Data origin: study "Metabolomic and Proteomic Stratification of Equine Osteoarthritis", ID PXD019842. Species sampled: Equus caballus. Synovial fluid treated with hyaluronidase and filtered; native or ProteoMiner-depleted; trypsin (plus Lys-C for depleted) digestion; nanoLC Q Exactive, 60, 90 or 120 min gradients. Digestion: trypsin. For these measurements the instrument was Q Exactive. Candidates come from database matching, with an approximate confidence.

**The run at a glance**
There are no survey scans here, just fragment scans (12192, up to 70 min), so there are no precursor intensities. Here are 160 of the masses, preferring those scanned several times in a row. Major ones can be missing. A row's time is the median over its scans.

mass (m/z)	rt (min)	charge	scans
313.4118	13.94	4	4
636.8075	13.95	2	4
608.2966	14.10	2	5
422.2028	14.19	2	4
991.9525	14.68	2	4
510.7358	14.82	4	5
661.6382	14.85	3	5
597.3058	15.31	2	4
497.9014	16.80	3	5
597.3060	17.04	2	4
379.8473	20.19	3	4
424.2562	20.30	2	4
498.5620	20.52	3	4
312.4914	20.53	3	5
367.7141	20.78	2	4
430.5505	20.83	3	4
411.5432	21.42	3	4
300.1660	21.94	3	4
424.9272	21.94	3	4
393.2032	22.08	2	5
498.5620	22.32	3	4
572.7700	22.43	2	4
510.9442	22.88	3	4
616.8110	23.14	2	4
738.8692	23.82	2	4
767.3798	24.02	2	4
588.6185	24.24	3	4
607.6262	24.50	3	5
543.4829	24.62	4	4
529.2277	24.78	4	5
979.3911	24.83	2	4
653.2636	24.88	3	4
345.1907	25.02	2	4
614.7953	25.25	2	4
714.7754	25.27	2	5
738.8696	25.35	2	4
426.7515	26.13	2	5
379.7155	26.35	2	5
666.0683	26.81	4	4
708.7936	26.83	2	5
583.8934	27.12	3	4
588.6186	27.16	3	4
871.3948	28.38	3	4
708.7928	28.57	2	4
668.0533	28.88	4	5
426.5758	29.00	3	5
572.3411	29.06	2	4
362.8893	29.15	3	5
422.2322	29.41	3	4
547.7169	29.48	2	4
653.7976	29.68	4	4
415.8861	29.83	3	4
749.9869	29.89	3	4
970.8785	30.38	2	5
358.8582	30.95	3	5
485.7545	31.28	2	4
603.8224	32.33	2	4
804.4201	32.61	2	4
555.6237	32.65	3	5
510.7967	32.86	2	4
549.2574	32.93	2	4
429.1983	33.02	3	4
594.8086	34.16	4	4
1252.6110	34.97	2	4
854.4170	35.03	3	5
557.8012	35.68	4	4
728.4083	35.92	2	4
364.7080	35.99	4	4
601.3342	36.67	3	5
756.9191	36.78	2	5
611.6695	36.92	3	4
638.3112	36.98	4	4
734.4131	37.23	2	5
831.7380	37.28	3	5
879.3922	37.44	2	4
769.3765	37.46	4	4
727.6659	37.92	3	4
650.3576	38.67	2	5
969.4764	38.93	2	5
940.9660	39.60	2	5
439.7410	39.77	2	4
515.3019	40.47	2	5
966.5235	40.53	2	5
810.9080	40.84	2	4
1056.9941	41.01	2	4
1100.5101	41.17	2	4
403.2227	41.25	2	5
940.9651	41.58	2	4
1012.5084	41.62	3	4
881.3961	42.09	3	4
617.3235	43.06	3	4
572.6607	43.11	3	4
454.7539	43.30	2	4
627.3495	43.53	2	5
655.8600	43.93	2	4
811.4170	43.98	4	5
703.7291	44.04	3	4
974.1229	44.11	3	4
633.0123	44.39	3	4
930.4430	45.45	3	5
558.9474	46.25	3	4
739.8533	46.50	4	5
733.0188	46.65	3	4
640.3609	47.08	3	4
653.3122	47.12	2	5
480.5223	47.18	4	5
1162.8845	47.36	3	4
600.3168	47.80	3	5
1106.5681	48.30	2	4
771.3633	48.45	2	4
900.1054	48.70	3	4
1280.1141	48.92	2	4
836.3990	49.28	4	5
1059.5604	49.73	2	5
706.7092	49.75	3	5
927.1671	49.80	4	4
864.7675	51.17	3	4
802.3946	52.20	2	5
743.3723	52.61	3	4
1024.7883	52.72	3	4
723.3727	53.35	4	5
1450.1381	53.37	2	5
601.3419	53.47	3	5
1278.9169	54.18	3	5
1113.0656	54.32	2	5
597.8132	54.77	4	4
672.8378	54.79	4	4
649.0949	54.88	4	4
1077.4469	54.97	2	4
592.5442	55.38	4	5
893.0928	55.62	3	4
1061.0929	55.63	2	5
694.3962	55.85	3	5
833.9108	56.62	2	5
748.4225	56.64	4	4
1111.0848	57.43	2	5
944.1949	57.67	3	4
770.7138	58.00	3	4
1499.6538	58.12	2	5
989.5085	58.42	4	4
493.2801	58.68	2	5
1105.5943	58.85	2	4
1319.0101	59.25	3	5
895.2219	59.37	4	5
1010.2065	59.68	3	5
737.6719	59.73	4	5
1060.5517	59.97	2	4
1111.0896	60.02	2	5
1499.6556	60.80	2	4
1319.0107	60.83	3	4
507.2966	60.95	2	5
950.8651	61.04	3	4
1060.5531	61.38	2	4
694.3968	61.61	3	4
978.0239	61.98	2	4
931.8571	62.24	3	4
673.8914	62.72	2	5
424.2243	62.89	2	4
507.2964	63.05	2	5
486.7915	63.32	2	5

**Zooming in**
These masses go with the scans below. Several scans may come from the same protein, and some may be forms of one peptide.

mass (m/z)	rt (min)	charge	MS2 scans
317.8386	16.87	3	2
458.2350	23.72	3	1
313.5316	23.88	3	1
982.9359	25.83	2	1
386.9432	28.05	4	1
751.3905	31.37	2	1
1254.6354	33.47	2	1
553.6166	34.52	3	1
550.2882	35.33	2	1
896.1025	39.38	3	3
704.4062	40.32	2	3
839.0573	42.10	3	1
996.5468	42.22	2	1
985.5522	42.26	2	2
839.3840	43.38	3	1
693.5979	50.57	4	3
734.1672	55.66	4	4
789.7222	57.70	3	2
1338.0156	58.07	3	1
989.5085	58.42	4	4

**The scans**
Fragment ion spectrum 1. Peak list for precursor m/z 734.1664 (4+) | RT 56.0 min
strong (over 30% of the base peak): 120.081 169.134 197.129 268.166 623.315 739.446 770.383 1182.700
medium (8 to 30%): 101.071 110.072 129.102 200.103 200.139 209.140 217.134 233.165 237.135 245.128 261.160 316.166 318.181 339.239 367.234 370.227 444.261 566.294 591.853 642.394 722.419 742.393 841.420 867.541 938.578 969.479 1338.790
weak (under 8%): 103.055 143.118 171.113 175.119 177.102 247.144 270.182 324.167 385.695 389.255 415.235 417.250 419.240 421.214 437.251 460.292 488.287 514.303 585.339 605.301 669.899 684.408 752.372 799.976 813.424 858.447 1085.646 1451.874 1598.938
Peak labels: y1 +R 175.12, y6 642.39, y7 +P 739.45, y7^2 370.23, y8 +K 867.54, y9 +A 938.58, y10 +F 1085.65, y11 +P 1182.70, y11^2 591.85, y13 +GV 1338.79, y13^2 669.90, y14 +L 1451.87, y15 +F 1598.94, y15^2 799.98, b2 +HV 237.14, b3 +S 324.17, b4 +L 437.25, b5 +E 566.29, b6 +G 623.32, b7 +F 770.38, b7^2 385.70, b8 +A 841.42, b8^2 421.21, b9 +Q 969.48, y4-NH3 415.24, y7-NH3 722.42, b4-H2O 419.24, b6-H2O 605.30, b7-H2O 752.37, a2 209.14, a7 742.39, a8 813.42, int(VA-CO) 143.12, int(PV-CO) 169.13, int(VA) 171.11, int(PV) 197.13, int(AQ) 200.10, int(AK) 200.14, int(PF-CO) 217.13, int(FL-CO) 233.17, int(PF) 245.13, int(VF) 247.14, int(FL) 261.16, int(PVA) 268.17, int(VAV) 270.18, int(PFA) 316.17, int(AVF) 318.18, int(PVAV) 367.23, int(VAVF) 417.25, int(PFAK) 444.26, int(PVAVF) 514.30, imm(Q) 101.07, imm(H) 110.07, imm(F) 120.08
Proposed sequence: HVSLEGFAQPVAVFLGVPFAKPPLGSLR (0.99)
Protein: a variant or close relative of Carboxylic ester hydrolase (LOC100050685, A0A9L0SFT5)

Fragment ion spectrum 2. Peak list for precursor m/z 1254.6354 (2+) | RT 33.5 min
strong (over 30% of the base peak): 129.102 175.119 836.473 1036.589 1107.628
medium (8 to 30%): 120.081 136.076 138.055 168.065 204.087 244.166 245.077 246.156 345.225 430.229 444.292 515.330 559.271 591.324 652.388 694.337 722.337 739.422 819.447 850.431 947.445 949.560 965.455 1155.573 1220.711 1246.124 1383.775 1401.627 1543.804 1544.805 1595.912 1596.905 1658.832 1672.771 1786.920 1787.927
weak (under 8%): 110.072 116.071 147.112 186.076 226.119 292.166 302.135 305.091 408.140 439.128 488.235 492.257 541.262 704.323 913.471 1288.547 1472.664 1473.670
Peak labels: y1 +R 175.12, y2 +A 246.16, y3 +V 345.23, y4 +V 444.29, y5 +A 515.33, y6 +H 652.39, y7 +S 739.42, y8 +P 836.47, y9 +I 949.56, y10 +S 1036.59, y11 +A 1107.63, y12 +L 1220.71, y13 +Y 1383.78, y14 +C[Carbamidomethyl] 1543.80, y15 +D 1658.83, y16 +K 1786.92, b4 430.23, b5 +E 559.27, b6 +Y 722.34, b7 +K 850.43, b8 +D 965.46, b10 +C[Carbamidomethyl]Y 1288.55, b11 +L 1401.63, b12 +A 1472.66, y8-NH3 819.45, b5-H2O 541.26, b6-H2O 704.32, b8-H2O 947.45, a6 694.34, parent-NH3^2 1246.12, int(DE) 245.08, int(YK) 292.17, int(SVD) 302.14, int(DEY) 408.14, int(DC[Carbamidomethyl]Y) 439.13, int(PSHAV) 492.26, int(PSHAVV) 591.32, imm(H) 110.07, imm(Y) 136.08, b12 iso1 1473.67, y14 iso1 1544.81, y16 iso1 1787.93
Proposed sequence: KSVDEYKDC[Carbamidomethyl]YLASIPSHAVVAR (0.99)
Protein: Serotransferrin (TF, P27425)

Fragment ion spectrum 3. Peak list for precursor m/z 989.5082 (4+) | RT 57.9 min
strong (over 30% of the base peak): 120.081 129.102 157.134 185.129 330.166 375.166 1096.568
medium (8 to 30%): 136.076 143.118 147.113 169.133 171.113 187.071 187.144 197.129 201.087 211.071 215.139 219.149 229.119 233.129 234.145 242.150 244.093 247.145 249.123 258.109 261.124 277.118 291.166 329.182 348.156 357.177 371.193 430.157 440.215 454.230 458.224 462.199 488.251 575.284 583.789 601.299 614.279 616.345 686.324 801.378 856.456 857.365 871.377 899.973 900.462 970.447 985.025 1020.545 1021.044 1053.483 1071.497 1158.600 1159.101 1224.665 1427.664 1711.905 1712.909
Peak labels: y1 +K 147.11, y2 +S 234.15, y3 +G 291.17, y4 +Y 454.23, y5 +F 601.30, y7 +AE 801.38, y10 +PVV 1096.57, y11 +K 1224.67, y15 1711.91, y15^2 856.46, y16^2 +S 899.97, y18^2 +GL 985.03, y19^2 +A 1020.55, y21^2 +FE 1158.60, b2 +AI 185.13, b4 +AD 371.19, b6 +NE 614.28, b9 +ADA 871.38, b10 +V 970.45, b11 +T 1071.50, b15 1427.66, y1-H2O 129.10, b11-H2O 1053.48, a2 157.13, int(AV-CO) 143.12, int(PV-CO) 169.13, int(AV) 171.11, int(AD) 187.07, int(TL-CO) 187.14, int(PV) 197.13, int(EA) 201.09, int(TL) 215.14, int(VF-CO) 219.15, int(LD) 229.12, int(PY-CO) 233.13, int(AGL) 242.15, int(NE) 244.09, int(VF) 247.15, int(FE-CO) 249.12, int(ADA) 258.11, int(PY) 261.12, int(FE) 277.12, int(AGLS) 329.18, int(TLD) 330.17, int(FEA) 348.16, int(ADAV) 357.18, int(PYN) 375.17, int(ADNE) 430.16, int(SPYN) 462.20, int(PYNL) 488.25, int(PYNLK) 616.35, imm(F) 120.08, imm(Y) 136.08, y19^2 iso1 1021.04, y21^2 iso1 1159.10, y15 iso1 1712.91
Proposed sequence: AIADNEADAVTLDAGLVFEAGLSPYNLKPVVAEFYGSK (0.99)
Protein: Serotransferrin (TF, P27425)

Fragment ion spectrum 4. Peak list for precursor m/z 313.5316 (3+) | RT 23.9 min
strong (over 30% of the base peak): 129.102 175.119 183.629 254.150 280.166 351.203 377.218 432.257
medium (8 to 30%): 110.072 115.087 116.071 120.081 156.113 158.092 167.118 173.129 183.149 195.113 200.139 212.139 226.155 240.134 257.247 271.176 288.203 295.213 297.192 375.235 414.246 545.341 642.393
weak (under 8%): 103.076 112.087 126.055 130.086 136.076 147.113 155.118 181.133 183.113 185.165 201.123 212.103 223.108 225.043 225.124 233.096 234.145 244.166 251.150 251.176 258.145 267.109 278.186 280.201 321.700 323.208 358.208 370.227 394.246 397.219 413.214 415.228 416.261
Relative to scan 1, this peptide measures about 1995.06 Da lighter. The peaks in common include that scan's y1, y6 and y7^2.
Peak labels: y1 +R 175.12, y2 +L 288.20, y3 +S 375.24, y4 +G 432.26, y5 +L 545.34, y6 +P 642.39, y6^2 321.70, y7^2 +P 370.23, b2 +AK 200.14, b3 +P 297.19, b4 +P 394.25, y1-NH3 158.09, y2-NH3 271.18, y3-NH3 358.21, y4-H2O 414.25, y4-NH3 415.23, b2-NH3 183.11, b3-NH3 280.17, b4-NH3 377.22, int(PP-CO) 167.12, int(SL-CO) 173.13, int(PP) 195.11, int(SL) 201.12, int(KP) 226.16, int(LGS-H2O) 240.13, int(LGS) 258.15, int(KPP) 323.21, imm(R-NH3) 112.09
Proposed sequence: AKPPLGSLR (0.98)
Protein: Carboxylic ester hydrolase (LOC100050685, A0A9L0SFT5)

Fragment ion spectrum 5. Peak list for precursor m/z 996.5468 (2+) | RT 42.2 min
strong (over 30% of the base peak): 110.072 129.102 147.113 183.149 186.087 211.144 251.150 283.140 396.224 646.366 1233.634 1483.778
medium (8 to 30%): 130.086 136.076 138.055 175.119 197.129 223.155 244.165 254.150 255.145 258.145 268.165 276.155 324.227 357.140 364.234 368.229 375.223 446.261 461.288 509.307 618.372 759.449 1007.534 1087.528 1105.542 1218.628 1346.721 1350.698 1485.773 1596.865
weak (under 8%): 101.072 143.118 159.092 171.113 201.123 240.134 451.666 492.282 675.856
Peak labels: y1 +K 147.11, y2 +E 276.16, y3 +V 375.22, y4 +A 446.26, y9 1007.53, y11 +PE 1233.63, y12 +I 1346.72, y13 +H 1483.78, y14 +L 1596.87, b2 +AN 186.09, b3 +P 283.14, b4 +I 396.22, b5 +L 509.31, b6 +H 646.37, b7 +I 759.45, b12 1350.70, b12^2 675.86, y1-H2O 129.10, y1-NH3 130.09, y2-H2O 258.15, b5-NH3 492.28, a3 255.15, a4 368.23, a6 618.37, int(VA-CO) 143.12, int(VA) 171.11, int(PI-CO) 183.15, int(PV) 197.13, int(PI) 211.14, int(LH-CO) 223.16, int(LH) 251.15, int(PVA) 268.17, int(PIL) 324.23, int(ILH) 364.23, int(PILH) 461.29, imm(H) 110.07
Proposed sequence: ANPILHIPEELTPVAVEK with a sodium ion in place of a proton (+21.982 Da); the site is not settled (0.90)
Protein: Carboxylic ester hydrolase (LOC100050685, A0A9L0SFT5)

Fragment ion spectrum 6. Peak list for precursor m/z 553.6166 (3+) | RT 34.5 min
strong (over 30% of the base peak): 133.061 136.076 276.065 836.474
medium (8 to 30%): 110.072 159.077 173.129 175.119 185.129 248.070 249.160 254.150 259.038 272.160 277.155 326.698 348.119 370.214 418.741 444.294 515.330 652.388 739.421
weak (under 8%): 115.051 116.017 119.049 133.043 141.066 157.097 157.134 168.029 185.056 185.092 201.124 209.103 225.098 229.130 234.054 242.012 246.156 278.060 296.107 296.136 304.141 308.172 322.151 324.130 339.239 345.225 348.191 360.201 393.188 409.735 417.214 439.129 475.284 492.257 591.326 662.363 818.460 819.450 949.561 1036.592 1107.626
Compared with scan 2, this peptide measures about 849.43 Da lighter. Recurring here: scan 2's y4, y5, y6, y7, y8, y9, y10 and y11. Moved by the same mass: scan 2's b10 to 439.13 (b3 here).
Peak labels: y1 +R 175.12, y2 +A 246.16, y3 +V 345.23, y4 +V 444.29, y5 +A 515.33, y6 +H 652.39, y6^2 326.70, y7 +S 739.42, y7^2 370.21, y8 +P 836.47, y8^2 418.74, y9 +I 949.56, y9^2 475.28, y10 +S 1036.59, y11 +A 1107.63, b2 +DC[Carbamidomethyl] 276.07, b3 +Y 439.13, y2-NH3 229.13, y8-H2O 818.46, y8-NH3 819.45, y8-H2O^2 409.74, a2 248.07, int(AS-H2O) 141.07, int(PS-CO) 157.10, int(LA-CO) 157.13, int(AS) 159.08, int(SI-CO) 173.13, int(PS) 185.09, int(LA) 185.13, int(SI) 201.12, int(HA) 209.10, int(SH) 225.10, int(YL-CO) 249.16, int(LAS-H2O) 254.15, int(LAS) 272.16, int(YL) 277.16, int(SHA) 296.14, int(PSH-H2O) 304.14, int(HAV) 308.17, int(PSH) 322.15, int(YLA) 348.19, int(PSHA) 393.19, int(PSHAV) 492.26, int(PSHAVV) 591.33, imm(H) 110.07, imm(C(cam)) 133.04, imm(Y) 136.08
Proposed sequence: DC[Carbamidomethyl]YLASIPSHAVVAR (0.99)
Protein: Serotransferrin (TF, P27425)

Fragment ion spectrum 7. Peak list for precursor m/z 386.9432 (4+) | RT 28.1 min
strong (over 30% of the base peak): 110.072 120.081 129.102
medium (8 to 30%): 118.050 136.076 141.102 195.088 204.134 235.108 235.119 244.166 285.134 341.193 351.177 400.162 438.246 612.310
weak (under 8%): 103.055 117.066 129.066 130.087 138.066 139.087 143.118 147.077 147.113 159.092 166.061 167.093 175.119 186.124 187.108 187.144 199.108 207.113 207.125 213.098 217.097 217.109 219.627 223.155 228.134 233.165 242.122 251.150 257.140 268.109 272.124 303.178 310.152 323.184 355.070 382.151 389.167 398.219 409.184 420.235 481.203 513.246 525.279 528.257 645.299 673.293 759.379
Peak labels: y1 +K 147.11, y2 +G 204.13, y3 +H 341.19, y4 +P 438.25, y4^2 219.63, y5 +S 525.28, y6 +S 612.31, y7 +F 759.38, b3 +SK[Carboxymethyl]D 389.17, b3^2 195.09, b5 +FH 673.29, y1-H2O 129.10, y1-NH3 130.09, y2-H2O 186.12, y2-NH3 187.11, y3-H2O 323.18, y4-H2O 420.24, a5 645.30, int(FS-CO) 207.11, int(PH-CO) 207.13, int(FS-H2O) 217.10, int(HL-CO) 223.16, int(FS) 235.11, int(PH) 235.12, int(HL) 251.15, int(FH-CO) 257.14, int(SSP) 272.12, int(FH) 285.13, int(FHL) 398.22, int(DFH) 400.16, int(SSPH) 409.18, int(DFHL) 513.25, imm(H) 110.07, imm(F) 120.08
Proposed sequence: SK[Carboxymethyl]DFHLFSSPHGK (0.65); alternatively [Carboxymethyl]-SKDFHLFSSPHGK (0.05); alternatively something else (0.30)
Protein: Serotransferrin (TF, P27425), if the peptide is right

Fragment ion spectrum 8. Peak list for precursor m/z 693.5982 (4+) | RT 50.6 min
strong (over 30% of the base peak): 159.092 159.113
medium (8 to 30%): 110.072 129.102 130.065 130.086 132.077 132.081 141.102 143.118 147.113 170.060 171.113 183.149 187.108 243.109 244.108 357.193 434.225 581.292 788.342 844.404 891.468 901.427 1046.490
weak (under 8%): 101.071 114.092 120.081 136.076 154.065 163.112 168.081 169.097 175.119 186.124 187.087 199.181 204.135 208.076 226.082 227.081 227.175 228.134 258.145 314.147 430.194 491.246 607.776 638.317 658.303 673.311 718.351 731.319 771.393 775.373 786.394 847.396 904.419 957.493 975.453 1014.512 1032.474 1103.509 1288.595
Peak labels: -
Proposed sequence: no reliable match

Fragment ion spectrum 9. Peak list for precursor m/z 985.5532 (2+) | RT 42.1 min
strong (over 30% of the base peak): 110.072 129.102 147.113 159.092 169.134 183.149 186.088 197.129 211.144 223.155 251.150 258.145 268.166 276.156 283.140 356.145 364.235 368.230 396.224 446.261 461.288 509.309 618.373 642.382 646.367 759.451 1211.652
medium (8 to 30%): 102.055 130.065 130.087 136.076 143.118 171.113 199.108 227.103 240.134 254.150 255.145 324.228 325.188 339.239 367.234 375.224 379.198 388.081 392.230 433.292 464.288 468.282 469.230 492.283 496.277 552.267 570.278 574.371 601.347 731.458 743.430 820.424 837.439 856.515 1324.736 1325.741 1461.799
Compared with scan 5, the neutral mass is about 21.99 Da lighter. Shared peaks include scan 5's b4, b5, b6, b7, y1, y2, y3 and y4. Moved by the same mass: that scan's y11 to 1211.65, y12 to 1324.74, y13 to 1461.80.
Peak labels: y1 +K 147.11, y2 +E 276.16, y3 +V 375.22, y4 +A 446.26, y6 +PV 642.38, y7 +T 743.43, y11 1211.65, y12 +I 1324.74, y13 +H 1461.80, b2 +AN 186.09, b3 +P 283.14, b4 +I 396.22, b5 +L 509.31, b6 +H 646.37, b7 +I 759.45, y1-H2O 129.10, y1-NH3 130.09, y2-H2O 258.15, b4-NH3 379.20, b5-NH3 492.28, a3 255.15, a4 368.23, a6 618.37, a7 731.46, int(VA-CO) 143.12, int(PV-CO) 169.13, int(VA) 171.11, int(PI-CO) 183.15, int(PV) 197.13, int(TP) 199.11, int(PI) 211.14, int(LH-CO) 223.16, int(PE) 227.10, int(LH) 251.15, int(PVA) 268.17, int(PIL) 324.23, int(NPI) 325.19, int(PEE) 356.15, int(ILH) 364.24, int(PVAV) 367.23, int(PILH) 461.29, int(IPEE) 469.23, int(PVAVE) 496.28, int(PEELT) 570.28, int(PILHI) 574.37, imm(E) 102.06, imm(H) 110.07, y12 iso1 1325.74
Proposed sequence: ANPILHIPEELTPVAVEK (0.99)
Protein: Carboxylic ester hydrolase (LOC100050685, A0A9L0SFT5)

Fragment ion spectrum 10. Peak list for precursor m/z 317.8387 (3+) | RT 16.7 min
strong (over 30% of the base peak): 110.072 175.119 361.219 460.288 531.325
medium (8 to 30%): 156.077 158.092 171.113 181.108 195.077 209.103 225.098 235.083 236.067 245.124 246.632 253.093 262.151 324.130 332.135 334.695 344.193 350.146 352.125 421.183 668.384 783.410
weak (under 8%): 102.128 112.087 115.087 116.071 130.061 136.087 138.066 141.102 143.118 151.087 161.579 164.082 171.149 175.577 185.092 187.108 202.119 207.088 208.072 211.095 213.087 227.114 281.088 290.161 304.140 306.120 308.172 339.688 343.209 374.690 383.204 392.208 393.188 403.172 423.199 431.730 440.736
Peak labels: y1 +R 175.12, y2 +S 262.15, y3 +V 361.22, y4 +V 460.29, y5 +A 531.33, y6 +H 668.38, y6^2 334.70, y7 +N[Deamidated] 783.41, y7^2 392.21, y8^2 +P 440.74, b4 421.18, b4^2 211.10, y1-NH3 158.09, y2-NH3 245.12, y3-H2O 343.21, y3-NH3 344.19, y7-H2O^2 383.20, y8-H2O^2 431.73, b2-H2O 151.09, b4-H2O 403.17, a2 141.10, a4 393.19, int(AV-CO) 143.12, int(AV) 171.11, int(HA-CO) 181.11, int(PN[Deamidated]-CO) 185.09, int(VS) 187.11, int(HA) 209.10, int(PN[Deamidated]) 213.09, int(N[Deamidated]H-CO) 225.10, int(N[Deamidated]H) 253.09, int(HAV) 308.17, int(N[Deamidated]HA) 324.13, int(PN[Deamidated]H) 350.15, int(N[Deamidated]HAV) 423.20, imm(H) 110.07, imm(R-NH3) 112.09
Proposed sequence: APN[Deamidated]HAVVSR (0.99)
Protein: Serotransferrin (TF, P27425)

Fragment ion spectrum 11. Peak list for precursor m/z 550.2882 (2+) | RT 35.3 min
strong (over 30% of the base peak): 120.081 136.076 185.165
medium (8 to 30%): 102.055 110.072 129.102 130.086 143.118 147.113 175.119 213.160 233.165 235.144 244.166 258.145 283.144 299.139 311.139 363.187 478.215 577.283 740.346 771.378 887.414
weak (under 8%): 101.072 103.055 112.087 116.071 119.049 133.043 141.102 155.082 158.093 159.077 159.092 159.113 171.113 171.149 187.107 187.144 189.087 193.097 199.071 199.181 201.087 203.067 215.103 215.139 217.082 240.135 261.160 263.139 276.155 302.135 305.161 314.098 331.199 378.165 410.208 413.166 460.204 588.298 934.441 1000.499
Peak labels: y1 +K 147.11, y2 +E 276.16, y3 +S 363.19, y4 +D 478.22, y5 +V 577.28, y6 +Y 740.35, y7 +F 887.41, y8 +L 1000.50, b2 +VL 213.16, y1-H2O 129.10, y1-NH3 130.09, y2-H2O 258.15, y4-H2O 460.20, a2 185.17, int(VD-CO) 187.11, int(SE-CO) 189.09, int(SE-H2O) 199.07, int(DS) 203.07, int(VD) 215.10, int(SE) 217.08, int(LF-CO) 233.17, int(YV-CO) 235.14, int(LF) 261.16, int(YV) 263.14, int(FY-CO) 283.14, int(VDS) 302.14, int(FY) 311.14, int(YVD) 378.17, int(FYV) 410.21, imm(E) 102.06, imm(F) 120.08, imm(Y) 136.08
Proposed sequence: VLFYVDSEK (0.99)
Protein: Complement component C7 (C7, A0A9L0TLN0)

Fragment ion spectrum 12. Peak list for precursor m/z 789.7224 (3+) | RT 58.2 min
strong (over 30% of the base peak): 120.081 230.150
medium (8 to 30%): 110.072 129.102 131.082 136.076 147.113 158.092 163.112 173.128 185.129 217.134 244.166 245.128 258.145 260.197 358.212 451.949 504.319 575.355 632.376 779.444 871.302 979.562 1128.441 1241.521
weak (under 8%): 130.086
Peak labels: y1 +K 147.11, y2 +L 260.20, y4 +PF 504.32, y5 +A 575.36, y6 +G 632.38, y7 +F 779.44, y9 +SL 979.56, b2 +[Carbamidomethyl]-TV 258.15, b9 1128.44, b10 +L 1241.52, y1-H2O 129.10, y1-NH3 130.09, a1 131.08, a2 230.15, int(PF-CO) 217.13, int(PF) 245.13, int(PFL) 358.21, imm(H) 110.07, imm(F) 120.08
Proposed sequence: [Carbamidomethyl]-TVMWDHGDELFSLFGAPFLK (0.70); alternatively something else (0.30)
Protein: Carboxylic ester hydrolase (LOC100050685, A0A9L0SFT5), if the peptide is right

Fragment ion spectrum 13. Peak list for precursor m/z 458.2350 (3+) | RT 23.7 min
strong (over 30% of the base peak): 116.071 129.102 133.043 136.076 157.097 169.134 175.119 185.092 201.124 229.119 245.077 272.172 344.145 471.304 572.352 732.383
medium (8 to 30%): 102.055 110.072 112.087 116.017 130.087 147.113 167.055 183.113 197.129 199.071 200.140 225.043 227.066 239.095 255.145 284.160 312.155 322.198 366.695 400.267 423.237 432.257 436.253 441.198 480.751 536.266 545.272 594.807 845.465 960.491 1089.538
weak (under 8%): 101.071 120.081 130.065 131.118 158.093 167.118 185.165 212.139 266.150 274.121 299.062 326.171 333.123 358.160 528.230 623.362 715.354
Peak labels: y1 +K 147.11, y6 732.38, y6^2 366.70, y7 +L 845.47, y7^2 423.24, y8 +D 960.49, y8^2 480.75, y1-H2O 129.10, y1-NH3 130.09, y6-NH3 715.35, b5-H2O^2 312.16, imm(H) 110.07
Proposed sequence: HM[Oxidation]KDLDNDLKK (0.45); alternatively something else (0.55)
Protein: Coiled-coil domain 40 molecular ruler complex subunit (CCDC40, F7D5T3), if the peptide is right

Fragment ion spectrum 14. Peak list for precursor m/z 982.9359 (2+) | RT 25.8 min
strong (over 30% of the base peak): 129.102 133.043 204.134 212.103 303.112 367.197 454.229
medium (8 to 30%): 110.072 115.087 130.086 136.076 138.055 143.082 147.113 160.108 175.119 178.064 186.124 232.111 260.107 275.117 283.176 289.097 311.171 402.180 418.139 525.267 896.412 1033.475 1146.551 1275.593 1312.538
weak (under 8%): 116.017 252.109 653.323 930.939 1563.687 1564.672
Peak labels: y1 +K 147.11, y2 +G 204.13, y3 +Y 367.20, y4 +S 454.23, y5 +A 525.27, y6 +Q 653.32, y8 +N[Deamidated]Q 896.41, y9 +H 1033.48, y10 +L 1146.55, y11 +E 1275.59, y13 +C[Carbamidomethyl]Q 1563.69, b2 +AA 143.08, b3 +C[Carbamidomethyl] 303.11, b4 +V 402.18, b11 1312.54, y1-H2O 129.10, y1-NH3 130.09, y2-H2O 186.12, a2 115.09, a3 275.12, int(C[Carbamidomethyl]V-CO) 232.11, int(C[Carbamidomethyl]V) 260.11, int(C[Carbamidomethyl]Q) 289.10, int(C[Carbamidomethyl]QE) 418.14, imm(H) 110.07, imm(C(cam)) 133.04, imm(Y) 136.08
Proposed sequence: AAC[Carbamidomethyl]VC[Carbamidomethyl]QELHN[Deamidated]QQASYGK (0.60); alternatively AAC[Carbamidomethyl]VC[Carbamidomethyl]QELHNQ[Deamidated]QASYGK (0.40)
Protein: Serotransferrin (TF, P27425)

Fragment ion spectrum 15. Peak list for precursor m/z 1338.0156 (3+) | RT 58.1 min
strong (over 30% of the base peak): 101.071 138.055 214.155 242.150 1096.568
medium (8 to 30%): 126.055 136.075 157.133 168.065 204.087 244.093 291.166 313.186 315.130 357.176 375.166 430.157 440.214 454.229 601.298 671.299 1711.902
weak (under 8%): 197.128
Peak labels: y3 +GSK 291.17, y4 +Y 454.23, y5 +F 601.30, y10 1096.57, y15 1711.90, b2 +[Carbamidomethyl]-AI 242.15, b3 +A 313.19, b6 +DNE 671.30, a1 101.07, a2 214.16, int(PV) 197.13, int(NE) 244.09, int(NEA) 315.13, int(ADAV) 357.18, int(PYN) 375.17, int(ADNE) 430.16, imm(Y) 136.08
Proposed sequence: [Carbamidomethyl]-AIADNEADAVTLDAGLVFEAGLSPYNLKPVVAEFYGSK (0.40); alternatively something else (0.60)
Protein: Serotransferrin (TF, P27425), if the peptide is right

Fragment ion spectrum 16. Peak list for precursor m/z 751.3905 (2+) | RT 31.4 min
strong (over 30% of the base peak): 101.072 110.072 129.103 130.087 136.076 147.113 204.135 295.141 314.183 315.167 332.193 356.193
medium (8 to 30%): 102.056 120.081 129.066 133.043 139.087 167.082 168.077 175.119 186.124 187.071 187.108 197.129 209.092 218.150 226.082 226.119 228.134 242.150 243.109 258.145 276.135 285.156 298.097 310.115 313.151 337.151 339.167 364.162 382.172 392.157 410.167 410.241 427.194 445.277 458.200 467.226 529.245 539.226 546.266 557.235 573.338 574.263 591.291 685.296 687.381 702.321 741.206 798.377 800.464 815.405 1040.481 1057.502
Peak labels: y1 +K 147.11, y2 +G 204.14, y3 +Q 332.19, y4 +L 445.28, y5 +Q 573.34, y6 +N 687.38, y7 +L 800.46, b2 +KN[Ammonia-loss] 226.12, b3 +S 313.15, b4 +N 427.19, b5 +F 574.26, b6 +Q 702.32, b7 +L 815.41, b9 +NQ 1057.50, y1-H2O 129.10, y1-NH3 130.09, y2-H2O 186.12, y2-NH3 187.11, y3-H2O 314.18, y3-NH3 315.17, b2-NH3 209.09, b3-H2O 295.14, b4-NH3 410.17, b5-NH3 557.24, b6-NH3 685.30, b7-NH3 798.38, b9-NH3 1040.48, a3 285.16, a5 546.27, int(LN) 228.13, int(QL) 242.15, int(NQ) 243.11, int(FQ) 276.14, int(QLN) 356.19, imm(Q) 101.07, imm(F) 120.08
Proposed sequence: KN[Ammonia-loss]SNFQLNQLQGK (0.75); alternatively something else (0.25)
Protein: Serotransferrin (TF, P27425), if the peptide is right

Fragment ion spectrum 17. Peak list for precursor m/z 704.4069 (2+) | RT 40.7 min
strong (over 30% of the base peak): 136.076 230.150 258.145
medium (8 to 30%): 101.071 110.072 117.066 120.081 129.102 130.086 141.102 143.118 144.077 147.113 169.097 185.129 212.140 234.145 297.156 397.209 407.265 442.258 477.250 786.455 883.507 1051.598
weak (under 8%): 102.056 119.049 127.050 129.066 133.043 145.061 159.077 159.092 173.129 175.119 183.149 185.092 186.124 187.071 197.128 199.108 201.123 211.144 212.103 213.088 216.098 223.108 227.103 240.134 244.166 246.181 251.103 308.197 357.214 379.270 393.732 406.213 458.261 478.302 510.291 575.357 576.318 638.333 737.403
Peak labels: y1 +K 147.11, y2 +V 246.18, y3 +C[Carbamidomethyl] 406.21, y4 +A 477.25, y5 +V 576.32, y7 +PL 786.46, y7^2 393.73, y8 +P 883.51, y8^2 442.26, y10 +PA 1051.60, b1 +[Carbamidomethyl]-S 145.06, b2 +I 258.15, b3 +V 357.21, y1-H2O 129.10, y1-NH3 130.09, b2-H2O 240.13, a1 117.07, a2 230.15, int(PA-CO) 141.10, int(PA) 169.10, int(PL-CO) 183.15, int(VP) 197.13, int(PL) 211.14, int(PPL) 308.20, int(PPLV) 407.27, int(PPLVA) 478.30, int(PAPPLV) 575.36, int(PPLVAC[Carbamidomethyl]) 638.33, imm(C(cam)) 133.04
Proposed sequence: [Carbamidomethyl]-SIVPAPPLVAC[Carbamidomethyl]VK (0.85); alternatively something else (0.15)
Protein: Serotransferrin (TF, P27425)

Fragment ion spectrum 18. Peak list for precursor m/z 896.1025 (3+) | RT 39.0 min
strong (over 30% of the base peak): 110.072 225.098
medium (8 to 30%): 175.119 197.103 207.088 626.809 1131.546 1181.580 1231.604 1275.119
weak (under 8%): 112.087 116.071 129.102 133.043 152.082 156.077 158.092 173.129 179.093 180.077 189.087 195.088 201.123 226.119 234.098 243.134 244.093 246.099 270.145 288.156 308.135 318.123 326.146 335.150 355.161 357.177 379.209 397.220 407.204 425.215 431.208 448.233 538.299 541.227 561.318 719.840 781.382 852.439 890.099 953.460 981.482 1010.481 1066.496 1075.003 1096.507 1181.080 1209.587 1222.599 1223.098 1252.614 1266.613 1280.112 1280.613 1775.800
Peak labels: y1 +R 175.12, y2 +C[Carbamidomethyl] 335.15, y3 +L 448.23, y4 +L 561.32, y6 +YQ 852.44, y7 +E 981.48, y8 +D 1096.51, y9 +R 1252.61, y9^2 626.81, y11^2 +AD 719.84, y15^2 953.46, y16^2 +N 1010.48, y17^2 +E 1075.00, y18^2 +L 1131.55, y19^2 +V 1181.08, y20^2 +T 1231.60, y21^2 +S 1275.12, b2 +HS 225.10, b3 +T 326.15, b4 +V 425.22, b5 +L 538.30, b7 +EN 781.38, y1-NH3 158.09, y2-NH3 318.12, y3-NH3 431.21, y14-NH3 1775.80, y17-NH3^2 1066.50, y20-H2O^2 1222.60, y20-NH3^2 1223.10, y21-NH3^2 1266.61, b2-H2O 207.09, b3-H2O 308.14, b4-H2O 407.20, a2 197.10, a4 397.22, parent-H2O^3 890.10, int(TV-CO) 173.13, int(ST) 189.09, int(TV) 201.12, int(PQ) 226.12, int(LE) 243.13, int(EN) 244.09, int(STV-H2O) 270.15, int(STV) 288.16, int(PQE) 355.16, int(LEN) 357.18, int(PQEAD) 541.23, imm(H) 110.07, imm(R-NH3) 112.09, imm(C(cam)) 133.04, y19^2 iso1 1181.58
Proposed sequence: HSTVLENLPQEADRDEYQLLC[Carbamidomethyl]R (0.99)
Protein: Serotransferrin (TF, P27425)

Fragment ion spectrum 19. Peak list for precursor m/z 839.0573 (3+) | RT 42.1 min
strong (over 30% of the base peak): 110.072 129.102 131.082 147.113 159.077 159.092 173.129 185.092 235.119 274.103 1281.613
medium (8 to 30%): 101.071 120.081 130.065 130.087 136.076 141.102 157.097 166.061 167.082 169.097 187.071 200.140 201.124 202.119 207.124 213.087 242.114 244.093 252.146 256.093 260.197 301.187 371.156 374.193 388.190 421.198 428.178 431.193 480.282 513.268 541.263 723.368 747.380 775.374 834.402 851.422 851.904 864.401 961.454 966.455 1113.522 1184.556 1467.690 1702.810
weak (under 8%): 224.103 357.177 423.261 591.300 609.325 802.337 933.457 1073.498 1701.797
Peak labels: y1 +K 147.11, y2 +L 260.20, y3 +Y 423.26, y4 +G 480.28, y5 +E 609.33, y6 +N 723.37, y7 +Q 851.42, y8 +D 966.46, y9 +F 1113.52, y10 +A 1184.56, y11 +P 1281.61, y12 +W 1467.69, y14 +PH 1701.80, b2 +TG 159.08, b3 +D 274.10, b4 +P 371.16, y1-H2O 129.10, y1-NH3 130.09, y7-NH3 834.40, b3-H2O 256.09, a2 131.08, int(PA-CO) 141.10, int(PS-CO) 157.10, int(PS-H2O) 167.08, int(PA) 169.10, int(PS) 185.09, int(GE) 187.07, int(PH-CO) 207.12, int(DP) 213.09, int(PSG-H2O) 224.10, int(PH) 235.12, int(PSG) 242.11, int(DQ) 244.09, int(GEGL) 357.18, int(PHW) 421.20, int(PSGEG) 428.18, int(PAFD) 431.19, int(PSGEGL) 541.26, imm(Q) 101.07, imm(H) 110.07, imm(F) 120.08, imm(Y) 136.08, imm(W) 159.09, y14 iso1 1702.81
Proposed sequence: TGDPSGEGLPHWPAFDQNEGYLK (0.99)
Protein: Carboxylic ester hydrolase (LOC100050685, A0A9L0SFT5)

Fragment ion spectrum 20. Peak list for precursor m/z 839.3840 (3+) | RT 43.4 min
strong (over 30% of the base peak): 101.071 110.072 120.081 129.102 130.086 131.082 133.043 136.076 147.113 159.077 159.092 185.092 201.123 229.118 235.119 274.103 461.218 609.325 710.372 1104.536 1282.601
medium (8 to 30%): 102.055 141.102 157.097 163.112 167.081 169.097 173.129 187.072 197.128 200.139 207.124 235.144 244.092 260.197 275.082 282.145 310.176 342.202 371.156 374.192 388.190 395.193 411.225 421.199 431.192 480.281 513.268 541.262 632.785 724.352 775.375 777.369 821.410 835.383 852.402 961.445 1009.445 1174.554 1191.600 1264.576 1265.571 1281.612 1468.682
Against scan 19, this peptide measures about 0.98 Da heavier. Shared peaks include scan 19's b2, b3, b4, y1, y2, y4 and y5. Moved by the same mass: that scan's y6 to 724.35, y7 to 852.40, y11 to 1282.60, y12 to 1468.68.
Peak labels: y1 +K 147.11, y2 +L 260.20, y4 +GY 480.28, y5 +E 609.33, y6 +N[Deamidated] 724.35, y7 +Q 852.40, y11 1282.60, y12 +W 1468.68, b2 +TG 159.08, b3 +D 274.10, b4 +P 371.16, y1-H2O 129.10, y1-NH3 130.09, y7-NH3 835.38, y11-H2O 1264.58, y11-NH3 1265.57, a2 131.08, int(PA-CO) 141.10, int(PS-CO) 157.10, int(PS-H2O) 167.08, int(PA) 169.10, int(PS) 185.09, int(GE) 187.07, int(PH-CO) 207.12, int(PH) 235.12, int(DQ) 244.09, int(PHW) 421.20, int(PAFD) 431.19, int(PSGEGL) 541.26, imm(Q) 101.07, imm(E) 102.06, imm(H) 110.07, imm(F) 120.08, imm(Y) 136.08, imm(W) 159.09
Proposed sequence: TGDPSGEGLPHWPAFDQN[Deamidated]EGYLK (0.98)
Protein: Carboxylic ester hydrolase (LOC100050685, A0A9L0SFT5)

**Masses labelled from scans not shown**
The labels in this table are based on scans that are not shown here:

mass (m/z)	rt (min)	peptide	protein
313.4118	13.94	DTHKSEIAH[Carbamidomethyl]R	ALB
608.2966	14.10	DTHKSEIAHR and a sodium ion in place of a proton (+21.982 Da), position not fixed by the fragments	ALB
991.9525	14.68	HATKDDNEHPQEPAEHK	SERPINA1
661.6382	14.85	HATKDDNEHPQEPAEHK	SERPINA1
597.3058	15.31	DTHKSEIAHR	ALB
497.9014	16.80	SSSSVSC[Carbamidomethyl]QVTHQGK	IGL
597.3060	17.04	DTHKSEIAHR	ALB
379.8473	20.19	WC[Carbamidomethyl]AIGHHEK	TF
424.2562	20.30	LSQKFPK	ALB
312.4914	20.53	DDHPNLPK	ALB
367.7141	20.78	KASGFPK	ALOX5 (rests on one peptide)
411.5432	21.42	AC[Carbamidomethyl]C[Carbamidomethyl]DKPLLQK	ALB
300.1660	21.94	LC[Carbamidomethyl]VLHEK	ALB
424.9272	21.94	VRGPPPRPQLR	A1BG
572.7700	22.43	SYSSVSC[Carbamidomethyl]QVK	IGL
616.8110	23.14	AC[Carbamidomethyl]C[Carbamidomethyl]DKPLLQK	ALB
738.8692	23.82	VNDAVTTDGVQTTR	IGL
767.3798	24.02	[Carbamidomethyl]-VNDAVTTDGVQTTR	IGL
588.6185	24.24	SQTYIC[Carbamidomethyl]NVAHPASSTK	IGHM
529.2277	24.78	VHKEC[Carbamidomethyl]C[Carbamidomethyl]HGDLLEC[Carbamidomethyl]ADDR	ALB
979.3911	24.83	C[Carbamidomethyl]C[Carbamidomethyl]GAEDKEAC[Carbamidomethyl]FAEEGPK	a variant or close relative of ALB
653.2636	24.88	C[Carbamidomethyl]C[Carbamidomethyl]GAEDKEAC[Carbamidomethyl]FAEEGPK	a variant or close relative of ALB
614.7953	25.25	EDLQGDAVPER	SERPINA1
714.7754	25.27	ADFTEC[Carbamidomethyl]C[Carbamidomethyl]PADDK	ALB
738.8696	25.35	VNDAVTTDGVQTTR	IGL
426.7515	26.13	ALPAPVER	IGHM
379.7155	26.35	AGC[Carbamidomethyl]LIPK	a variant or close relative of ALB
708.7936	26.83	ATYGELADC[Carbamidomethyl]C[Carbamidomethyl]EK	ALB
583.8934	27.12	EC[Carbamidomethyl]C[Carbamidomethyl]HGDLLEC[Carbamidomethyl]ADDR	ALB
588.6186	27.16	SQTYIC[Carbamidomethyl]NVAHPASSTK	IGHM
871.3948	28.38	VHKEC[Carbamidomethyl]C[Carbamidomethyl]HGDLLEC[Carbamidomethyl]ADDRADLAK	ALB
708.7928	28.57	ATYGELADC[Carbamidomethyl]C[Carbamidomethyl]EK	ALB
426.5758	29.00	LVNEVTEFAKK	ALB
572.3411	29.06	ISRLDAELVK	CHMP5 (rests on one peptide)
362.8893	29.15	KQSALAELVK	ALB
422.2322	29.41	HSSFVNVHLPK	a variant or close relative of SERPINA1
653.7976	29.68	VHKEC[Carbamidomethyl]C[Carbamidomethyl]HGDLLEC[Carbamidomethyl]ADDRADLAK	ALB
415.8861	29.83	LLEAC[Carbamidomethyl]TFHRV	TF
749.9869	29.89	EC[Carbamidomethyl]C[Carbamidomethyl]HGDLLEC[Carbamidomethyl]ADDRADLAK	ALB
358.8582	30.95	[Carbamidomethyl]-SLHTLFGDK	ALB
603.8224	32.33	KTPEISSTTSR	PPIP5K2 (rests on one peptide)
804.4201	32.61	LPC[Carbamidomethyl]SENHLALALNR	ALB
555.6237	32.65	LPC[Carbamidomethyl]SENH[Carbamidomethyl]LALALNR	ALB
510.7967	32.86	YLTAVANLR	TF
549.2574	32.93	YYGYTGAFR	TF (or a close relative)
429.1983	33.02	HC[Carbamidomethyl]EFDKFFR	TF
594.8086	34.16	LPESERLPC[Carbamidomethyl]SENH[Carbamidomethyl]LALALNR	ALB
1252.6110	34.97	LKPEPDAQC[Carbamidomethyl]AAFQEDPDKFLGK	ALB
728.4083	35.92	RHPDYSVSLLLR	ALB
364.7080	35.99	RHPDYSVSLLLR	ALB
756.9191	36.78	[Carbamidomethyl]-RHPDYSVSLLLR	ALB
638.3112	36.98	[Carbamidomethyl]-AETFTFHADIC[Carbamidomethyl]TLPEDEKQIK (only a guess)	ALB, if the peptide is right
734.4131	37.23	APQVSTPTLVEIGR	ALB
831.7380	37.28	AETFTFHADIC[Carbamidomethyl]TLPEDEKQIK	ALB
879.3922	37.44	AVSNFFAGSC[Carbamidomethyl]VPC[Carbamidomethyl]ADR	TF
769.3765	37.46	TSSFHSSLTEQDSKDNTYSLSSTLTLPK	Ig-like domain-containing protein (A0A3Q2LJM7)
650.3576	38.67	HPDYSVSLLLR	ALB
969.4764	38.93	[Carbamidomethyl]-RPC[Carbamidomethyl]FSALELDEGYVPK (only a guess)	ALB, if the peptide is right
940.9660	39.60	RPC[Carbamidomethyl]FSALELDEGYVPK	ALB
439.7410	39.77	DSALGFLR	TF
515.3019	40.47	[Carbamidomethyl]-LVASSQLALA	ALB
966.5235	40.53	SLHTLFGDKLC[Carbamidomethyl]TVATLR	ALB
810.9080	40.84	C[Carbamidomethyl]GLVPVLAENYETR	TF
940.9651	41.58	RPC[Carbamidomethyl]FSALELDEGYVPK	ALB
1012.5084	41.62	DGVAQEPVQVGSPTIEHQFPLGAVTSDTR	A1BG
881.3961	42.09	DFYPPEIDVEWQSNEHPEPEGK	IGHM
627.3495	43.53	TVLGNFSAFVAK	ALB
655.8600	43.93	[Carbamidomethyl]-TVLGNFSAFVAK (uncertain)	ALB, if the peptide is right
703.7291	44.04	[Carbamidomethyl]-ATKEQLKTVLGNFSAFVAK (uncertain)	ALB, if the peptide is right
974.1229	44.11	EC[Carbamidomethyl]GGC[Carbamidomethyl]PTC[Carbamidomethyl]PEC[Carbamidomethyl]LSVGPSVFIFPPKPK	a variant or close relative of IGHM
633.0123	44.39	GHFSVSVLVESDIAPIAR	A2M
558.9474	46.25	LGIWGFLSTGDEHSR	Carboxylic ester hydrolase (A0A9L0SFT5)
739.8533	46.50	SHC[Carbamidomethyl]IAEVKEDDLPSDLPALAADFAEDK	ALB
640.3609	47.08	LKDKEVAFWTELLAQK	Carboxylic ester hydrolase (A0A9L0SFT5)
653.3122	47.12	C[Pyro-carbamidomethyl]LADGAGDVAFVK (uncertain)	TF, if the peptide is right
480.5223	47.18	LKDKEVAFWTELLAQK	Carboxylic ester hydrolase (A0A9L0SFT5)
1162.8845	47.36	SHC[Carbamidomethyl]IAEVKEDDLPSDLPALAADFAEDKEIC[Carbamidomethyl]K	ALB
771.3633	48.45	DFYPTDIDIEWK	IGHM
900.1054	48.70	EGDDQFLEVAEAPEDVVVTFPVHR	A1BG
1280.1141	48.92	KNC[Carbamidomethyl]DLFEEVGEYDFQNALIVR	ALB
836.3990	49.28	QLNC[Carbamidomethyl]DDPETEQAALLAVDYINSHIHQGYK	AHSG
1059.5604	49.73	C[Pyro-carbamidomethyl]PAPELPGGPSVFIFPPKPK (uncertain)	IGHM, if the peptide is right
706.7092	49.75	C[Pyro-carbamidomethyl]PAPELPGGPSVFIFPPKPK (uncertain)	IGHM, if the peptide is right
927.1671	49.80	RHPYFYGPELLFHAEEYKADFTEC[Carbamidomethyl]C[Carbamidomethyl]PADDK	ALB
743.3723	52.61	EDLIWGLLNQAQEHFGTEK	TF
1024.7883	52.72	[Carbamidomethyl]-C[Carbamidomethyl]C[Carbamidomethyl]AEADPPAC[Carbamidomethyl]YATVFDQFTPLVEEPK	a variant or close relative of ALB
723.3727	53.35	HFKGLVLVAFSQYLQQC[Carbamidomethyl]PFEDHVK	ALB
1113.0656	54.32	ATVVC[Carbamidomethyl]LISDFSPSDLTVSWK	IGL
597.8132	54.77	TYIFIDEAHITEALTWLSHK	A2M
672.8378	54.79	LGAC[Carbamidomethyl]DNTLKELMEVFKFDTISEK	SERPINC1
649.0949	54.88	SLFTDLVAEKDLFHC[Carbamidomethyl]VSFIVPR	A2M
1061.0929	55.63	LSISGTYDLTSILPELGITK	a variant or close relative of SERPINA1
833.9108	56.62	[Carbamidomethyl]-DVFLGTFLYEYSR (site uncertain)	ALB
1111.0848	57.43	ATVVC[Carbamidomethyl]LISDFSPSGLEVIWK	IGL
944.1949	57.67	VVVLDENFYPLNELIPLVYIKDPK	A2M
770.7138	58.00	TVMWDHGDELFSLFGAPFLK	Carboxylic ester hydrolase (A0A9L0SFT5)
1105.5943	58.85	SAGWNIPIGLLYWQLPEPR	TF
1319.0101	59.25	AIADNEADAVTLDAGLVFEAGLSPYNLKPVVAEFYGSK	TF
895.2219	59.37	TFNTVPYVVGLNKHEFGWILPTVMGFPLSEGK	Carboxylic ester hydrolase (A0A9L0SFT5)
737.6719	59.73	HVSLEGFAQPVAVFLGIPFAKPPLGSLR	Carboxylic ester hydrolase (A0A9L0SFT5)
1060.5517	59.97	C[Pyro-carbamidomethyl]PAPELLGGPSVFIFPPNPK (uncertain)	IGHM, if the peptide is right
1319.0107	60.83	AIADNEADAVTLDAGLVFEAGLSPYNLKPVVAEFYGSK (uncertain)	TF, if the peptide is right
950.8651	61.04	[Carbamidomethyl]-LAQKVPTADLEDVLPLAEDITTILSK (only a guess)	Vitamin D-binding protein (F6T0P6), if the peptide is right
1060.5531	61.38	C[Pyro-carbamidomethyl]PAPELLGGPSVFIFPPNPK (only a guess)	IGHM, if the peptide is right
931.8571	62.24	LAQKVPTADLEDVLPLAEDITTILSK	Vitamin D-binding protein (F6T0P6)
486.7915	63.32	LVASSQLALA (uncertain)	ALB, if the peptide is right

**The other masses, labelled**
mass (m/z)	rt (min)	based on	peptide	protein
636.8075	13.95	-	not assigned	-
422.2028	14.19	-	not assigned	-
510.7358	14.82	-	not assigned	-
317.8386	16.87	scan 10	APN[Deamidated]HAVVSR	TF
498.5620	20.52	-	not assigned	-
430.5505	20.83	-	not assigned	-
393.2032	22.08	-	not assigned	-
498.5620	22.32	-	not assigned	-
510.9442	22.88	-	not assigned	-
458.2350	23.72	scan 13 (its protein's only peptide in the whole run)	HM[Oxidation]KDLDNDLKK (only a guess)	CCDC40, if the peptide is right (rests on one peptide)
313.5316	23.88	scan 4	AKPPLGSLR	Carboxylic ester hydrolase (A0A9L0SFT5)
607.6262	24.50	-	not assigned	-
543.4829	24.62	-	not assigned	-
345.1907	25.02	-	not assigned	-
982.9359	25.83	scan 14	AAC[Carbamidomethyl]VC[Carbamidomethyl]QELHN[Deamidated]QQASYGK (site uncertain)	TF
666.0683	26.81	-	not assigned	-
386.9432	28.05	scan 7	SK[Carboxymethyl]DFHLFSSPHGK (uncertain)	TF, if the peptide is right
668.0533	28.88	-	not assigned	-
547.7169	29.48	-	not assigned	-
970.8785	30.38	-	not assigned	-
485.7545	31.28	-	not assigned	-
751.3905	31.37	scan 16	KN[Ammonia-loss]SNFQLNQLQGK (uncertain)	TF, if the peptide is right
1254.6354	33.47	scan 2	KSVDEYKDC[Carbamidomethyl]YLASIPSHAVVAR	TF
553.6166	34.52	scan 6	DC[Carbamidomethyl]YLASIPSHAVVAR	TF
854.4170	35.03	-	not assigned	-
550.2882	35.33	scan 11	VLFYVDSEK	Complement component C7 (A0A9L0TLN0)
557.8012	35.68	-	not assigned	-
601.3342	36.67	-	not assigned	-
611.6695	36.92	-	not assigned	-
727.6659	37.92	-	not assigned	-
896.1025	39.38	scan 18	HSTVLENLPQEADRDEYQLLC[Carbamidomethyl]R	TF
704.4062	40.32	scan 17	[Carbamidomethyl]-SIVPAPPLVAC[Carbamidomethyl]VK	TF
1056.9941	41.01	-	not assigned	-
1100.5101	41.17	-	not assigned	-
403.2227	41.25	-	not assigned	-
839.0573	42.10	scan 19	TGDPSGEGLPHWPAFDQNEGYLK	Carboxylic ester hydrolase (A0A9L0SFT5)
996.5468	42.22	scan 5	ANPILHIPEELTPVAVEK and a sodium ion in place of a proton (+21.982 Da), position not fixed by the fragments	Carboxylic ester hydrolase (A0A9L0SFT5)
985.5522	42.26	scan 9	ANPILHIPEELTPVAVEK	Carboxylic ester hydrolase (A0A9L0SFT5)
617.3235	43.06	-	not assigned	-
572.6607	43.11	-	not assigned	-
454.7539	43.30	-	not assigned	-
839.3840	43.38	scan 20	TGDPSGEGLPHWPAFDQN[Deamidated]EGYLK	Carboxylic ester hydrolase (A0A9L0SFT5)
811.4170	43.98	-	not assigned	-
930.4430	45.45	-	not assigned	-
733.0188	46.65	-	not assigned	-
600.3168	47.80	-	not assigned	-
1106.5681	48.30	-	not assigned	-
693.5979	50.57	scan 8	not assigned	-
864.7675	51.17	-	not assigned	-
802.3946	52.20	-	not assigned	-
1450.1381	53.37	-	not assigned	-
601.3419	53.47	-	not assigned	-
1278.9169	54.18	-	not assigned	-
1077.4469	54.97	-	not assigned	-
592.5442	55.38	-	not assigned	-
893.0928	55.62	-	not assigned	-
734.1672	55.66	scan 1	HVSLEGFAQPVAVFLGVPFAKPPLGSLR	a variant or close relative of Carboxylic ester hydrolase (A0A9L0SFT5)
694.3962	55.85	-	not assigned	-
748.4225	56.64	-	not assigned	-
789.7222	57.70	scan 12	[Carbamidomethyl]-TVMWDHGDELFSLFGAPFLK (uncertain)	Carboxylic ester hydrolase (A0A9L0SFT5), if the peptide is right
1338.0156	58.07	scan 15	[Carbamidomethyl]-AIADNEADAVTLDAGLVFEAGLSPYNLKPVVAEFYGSK (only a guess)	TF, if the peptide is right
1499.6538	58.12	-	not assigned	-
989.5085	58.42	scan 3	AIADNEADAVTLDAGLVFEAGLSPYNLKPVVAEFYGSK	TF
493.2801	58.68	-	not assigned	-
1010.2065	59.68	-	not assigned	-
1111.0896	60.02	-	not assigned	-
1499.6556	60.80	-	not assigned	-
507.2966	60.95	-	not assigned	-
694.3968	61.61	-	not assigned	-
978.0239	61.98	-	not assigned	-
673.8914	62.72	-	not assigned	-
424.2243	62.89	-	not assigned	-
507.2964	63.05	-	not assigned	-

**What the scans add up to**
- Scans 1, 4, 5, 9, 19 and 20: 4 peptides of Carboxylic ester hydrolase (LOC100050685, A0A9L0SFT5) or of its close relatives. Scan 12 may belong here too.
- Scans 2, 3, 6, 10, 14, 17 and 18: 7 peptides of Serotransferrin (TF, P27425). These scans cover residues 45-57, 67-104, 228-249, 254-275, 609-617 and 621-637 of its 706 residues. Scans 7, 15 and 16 may belong here too.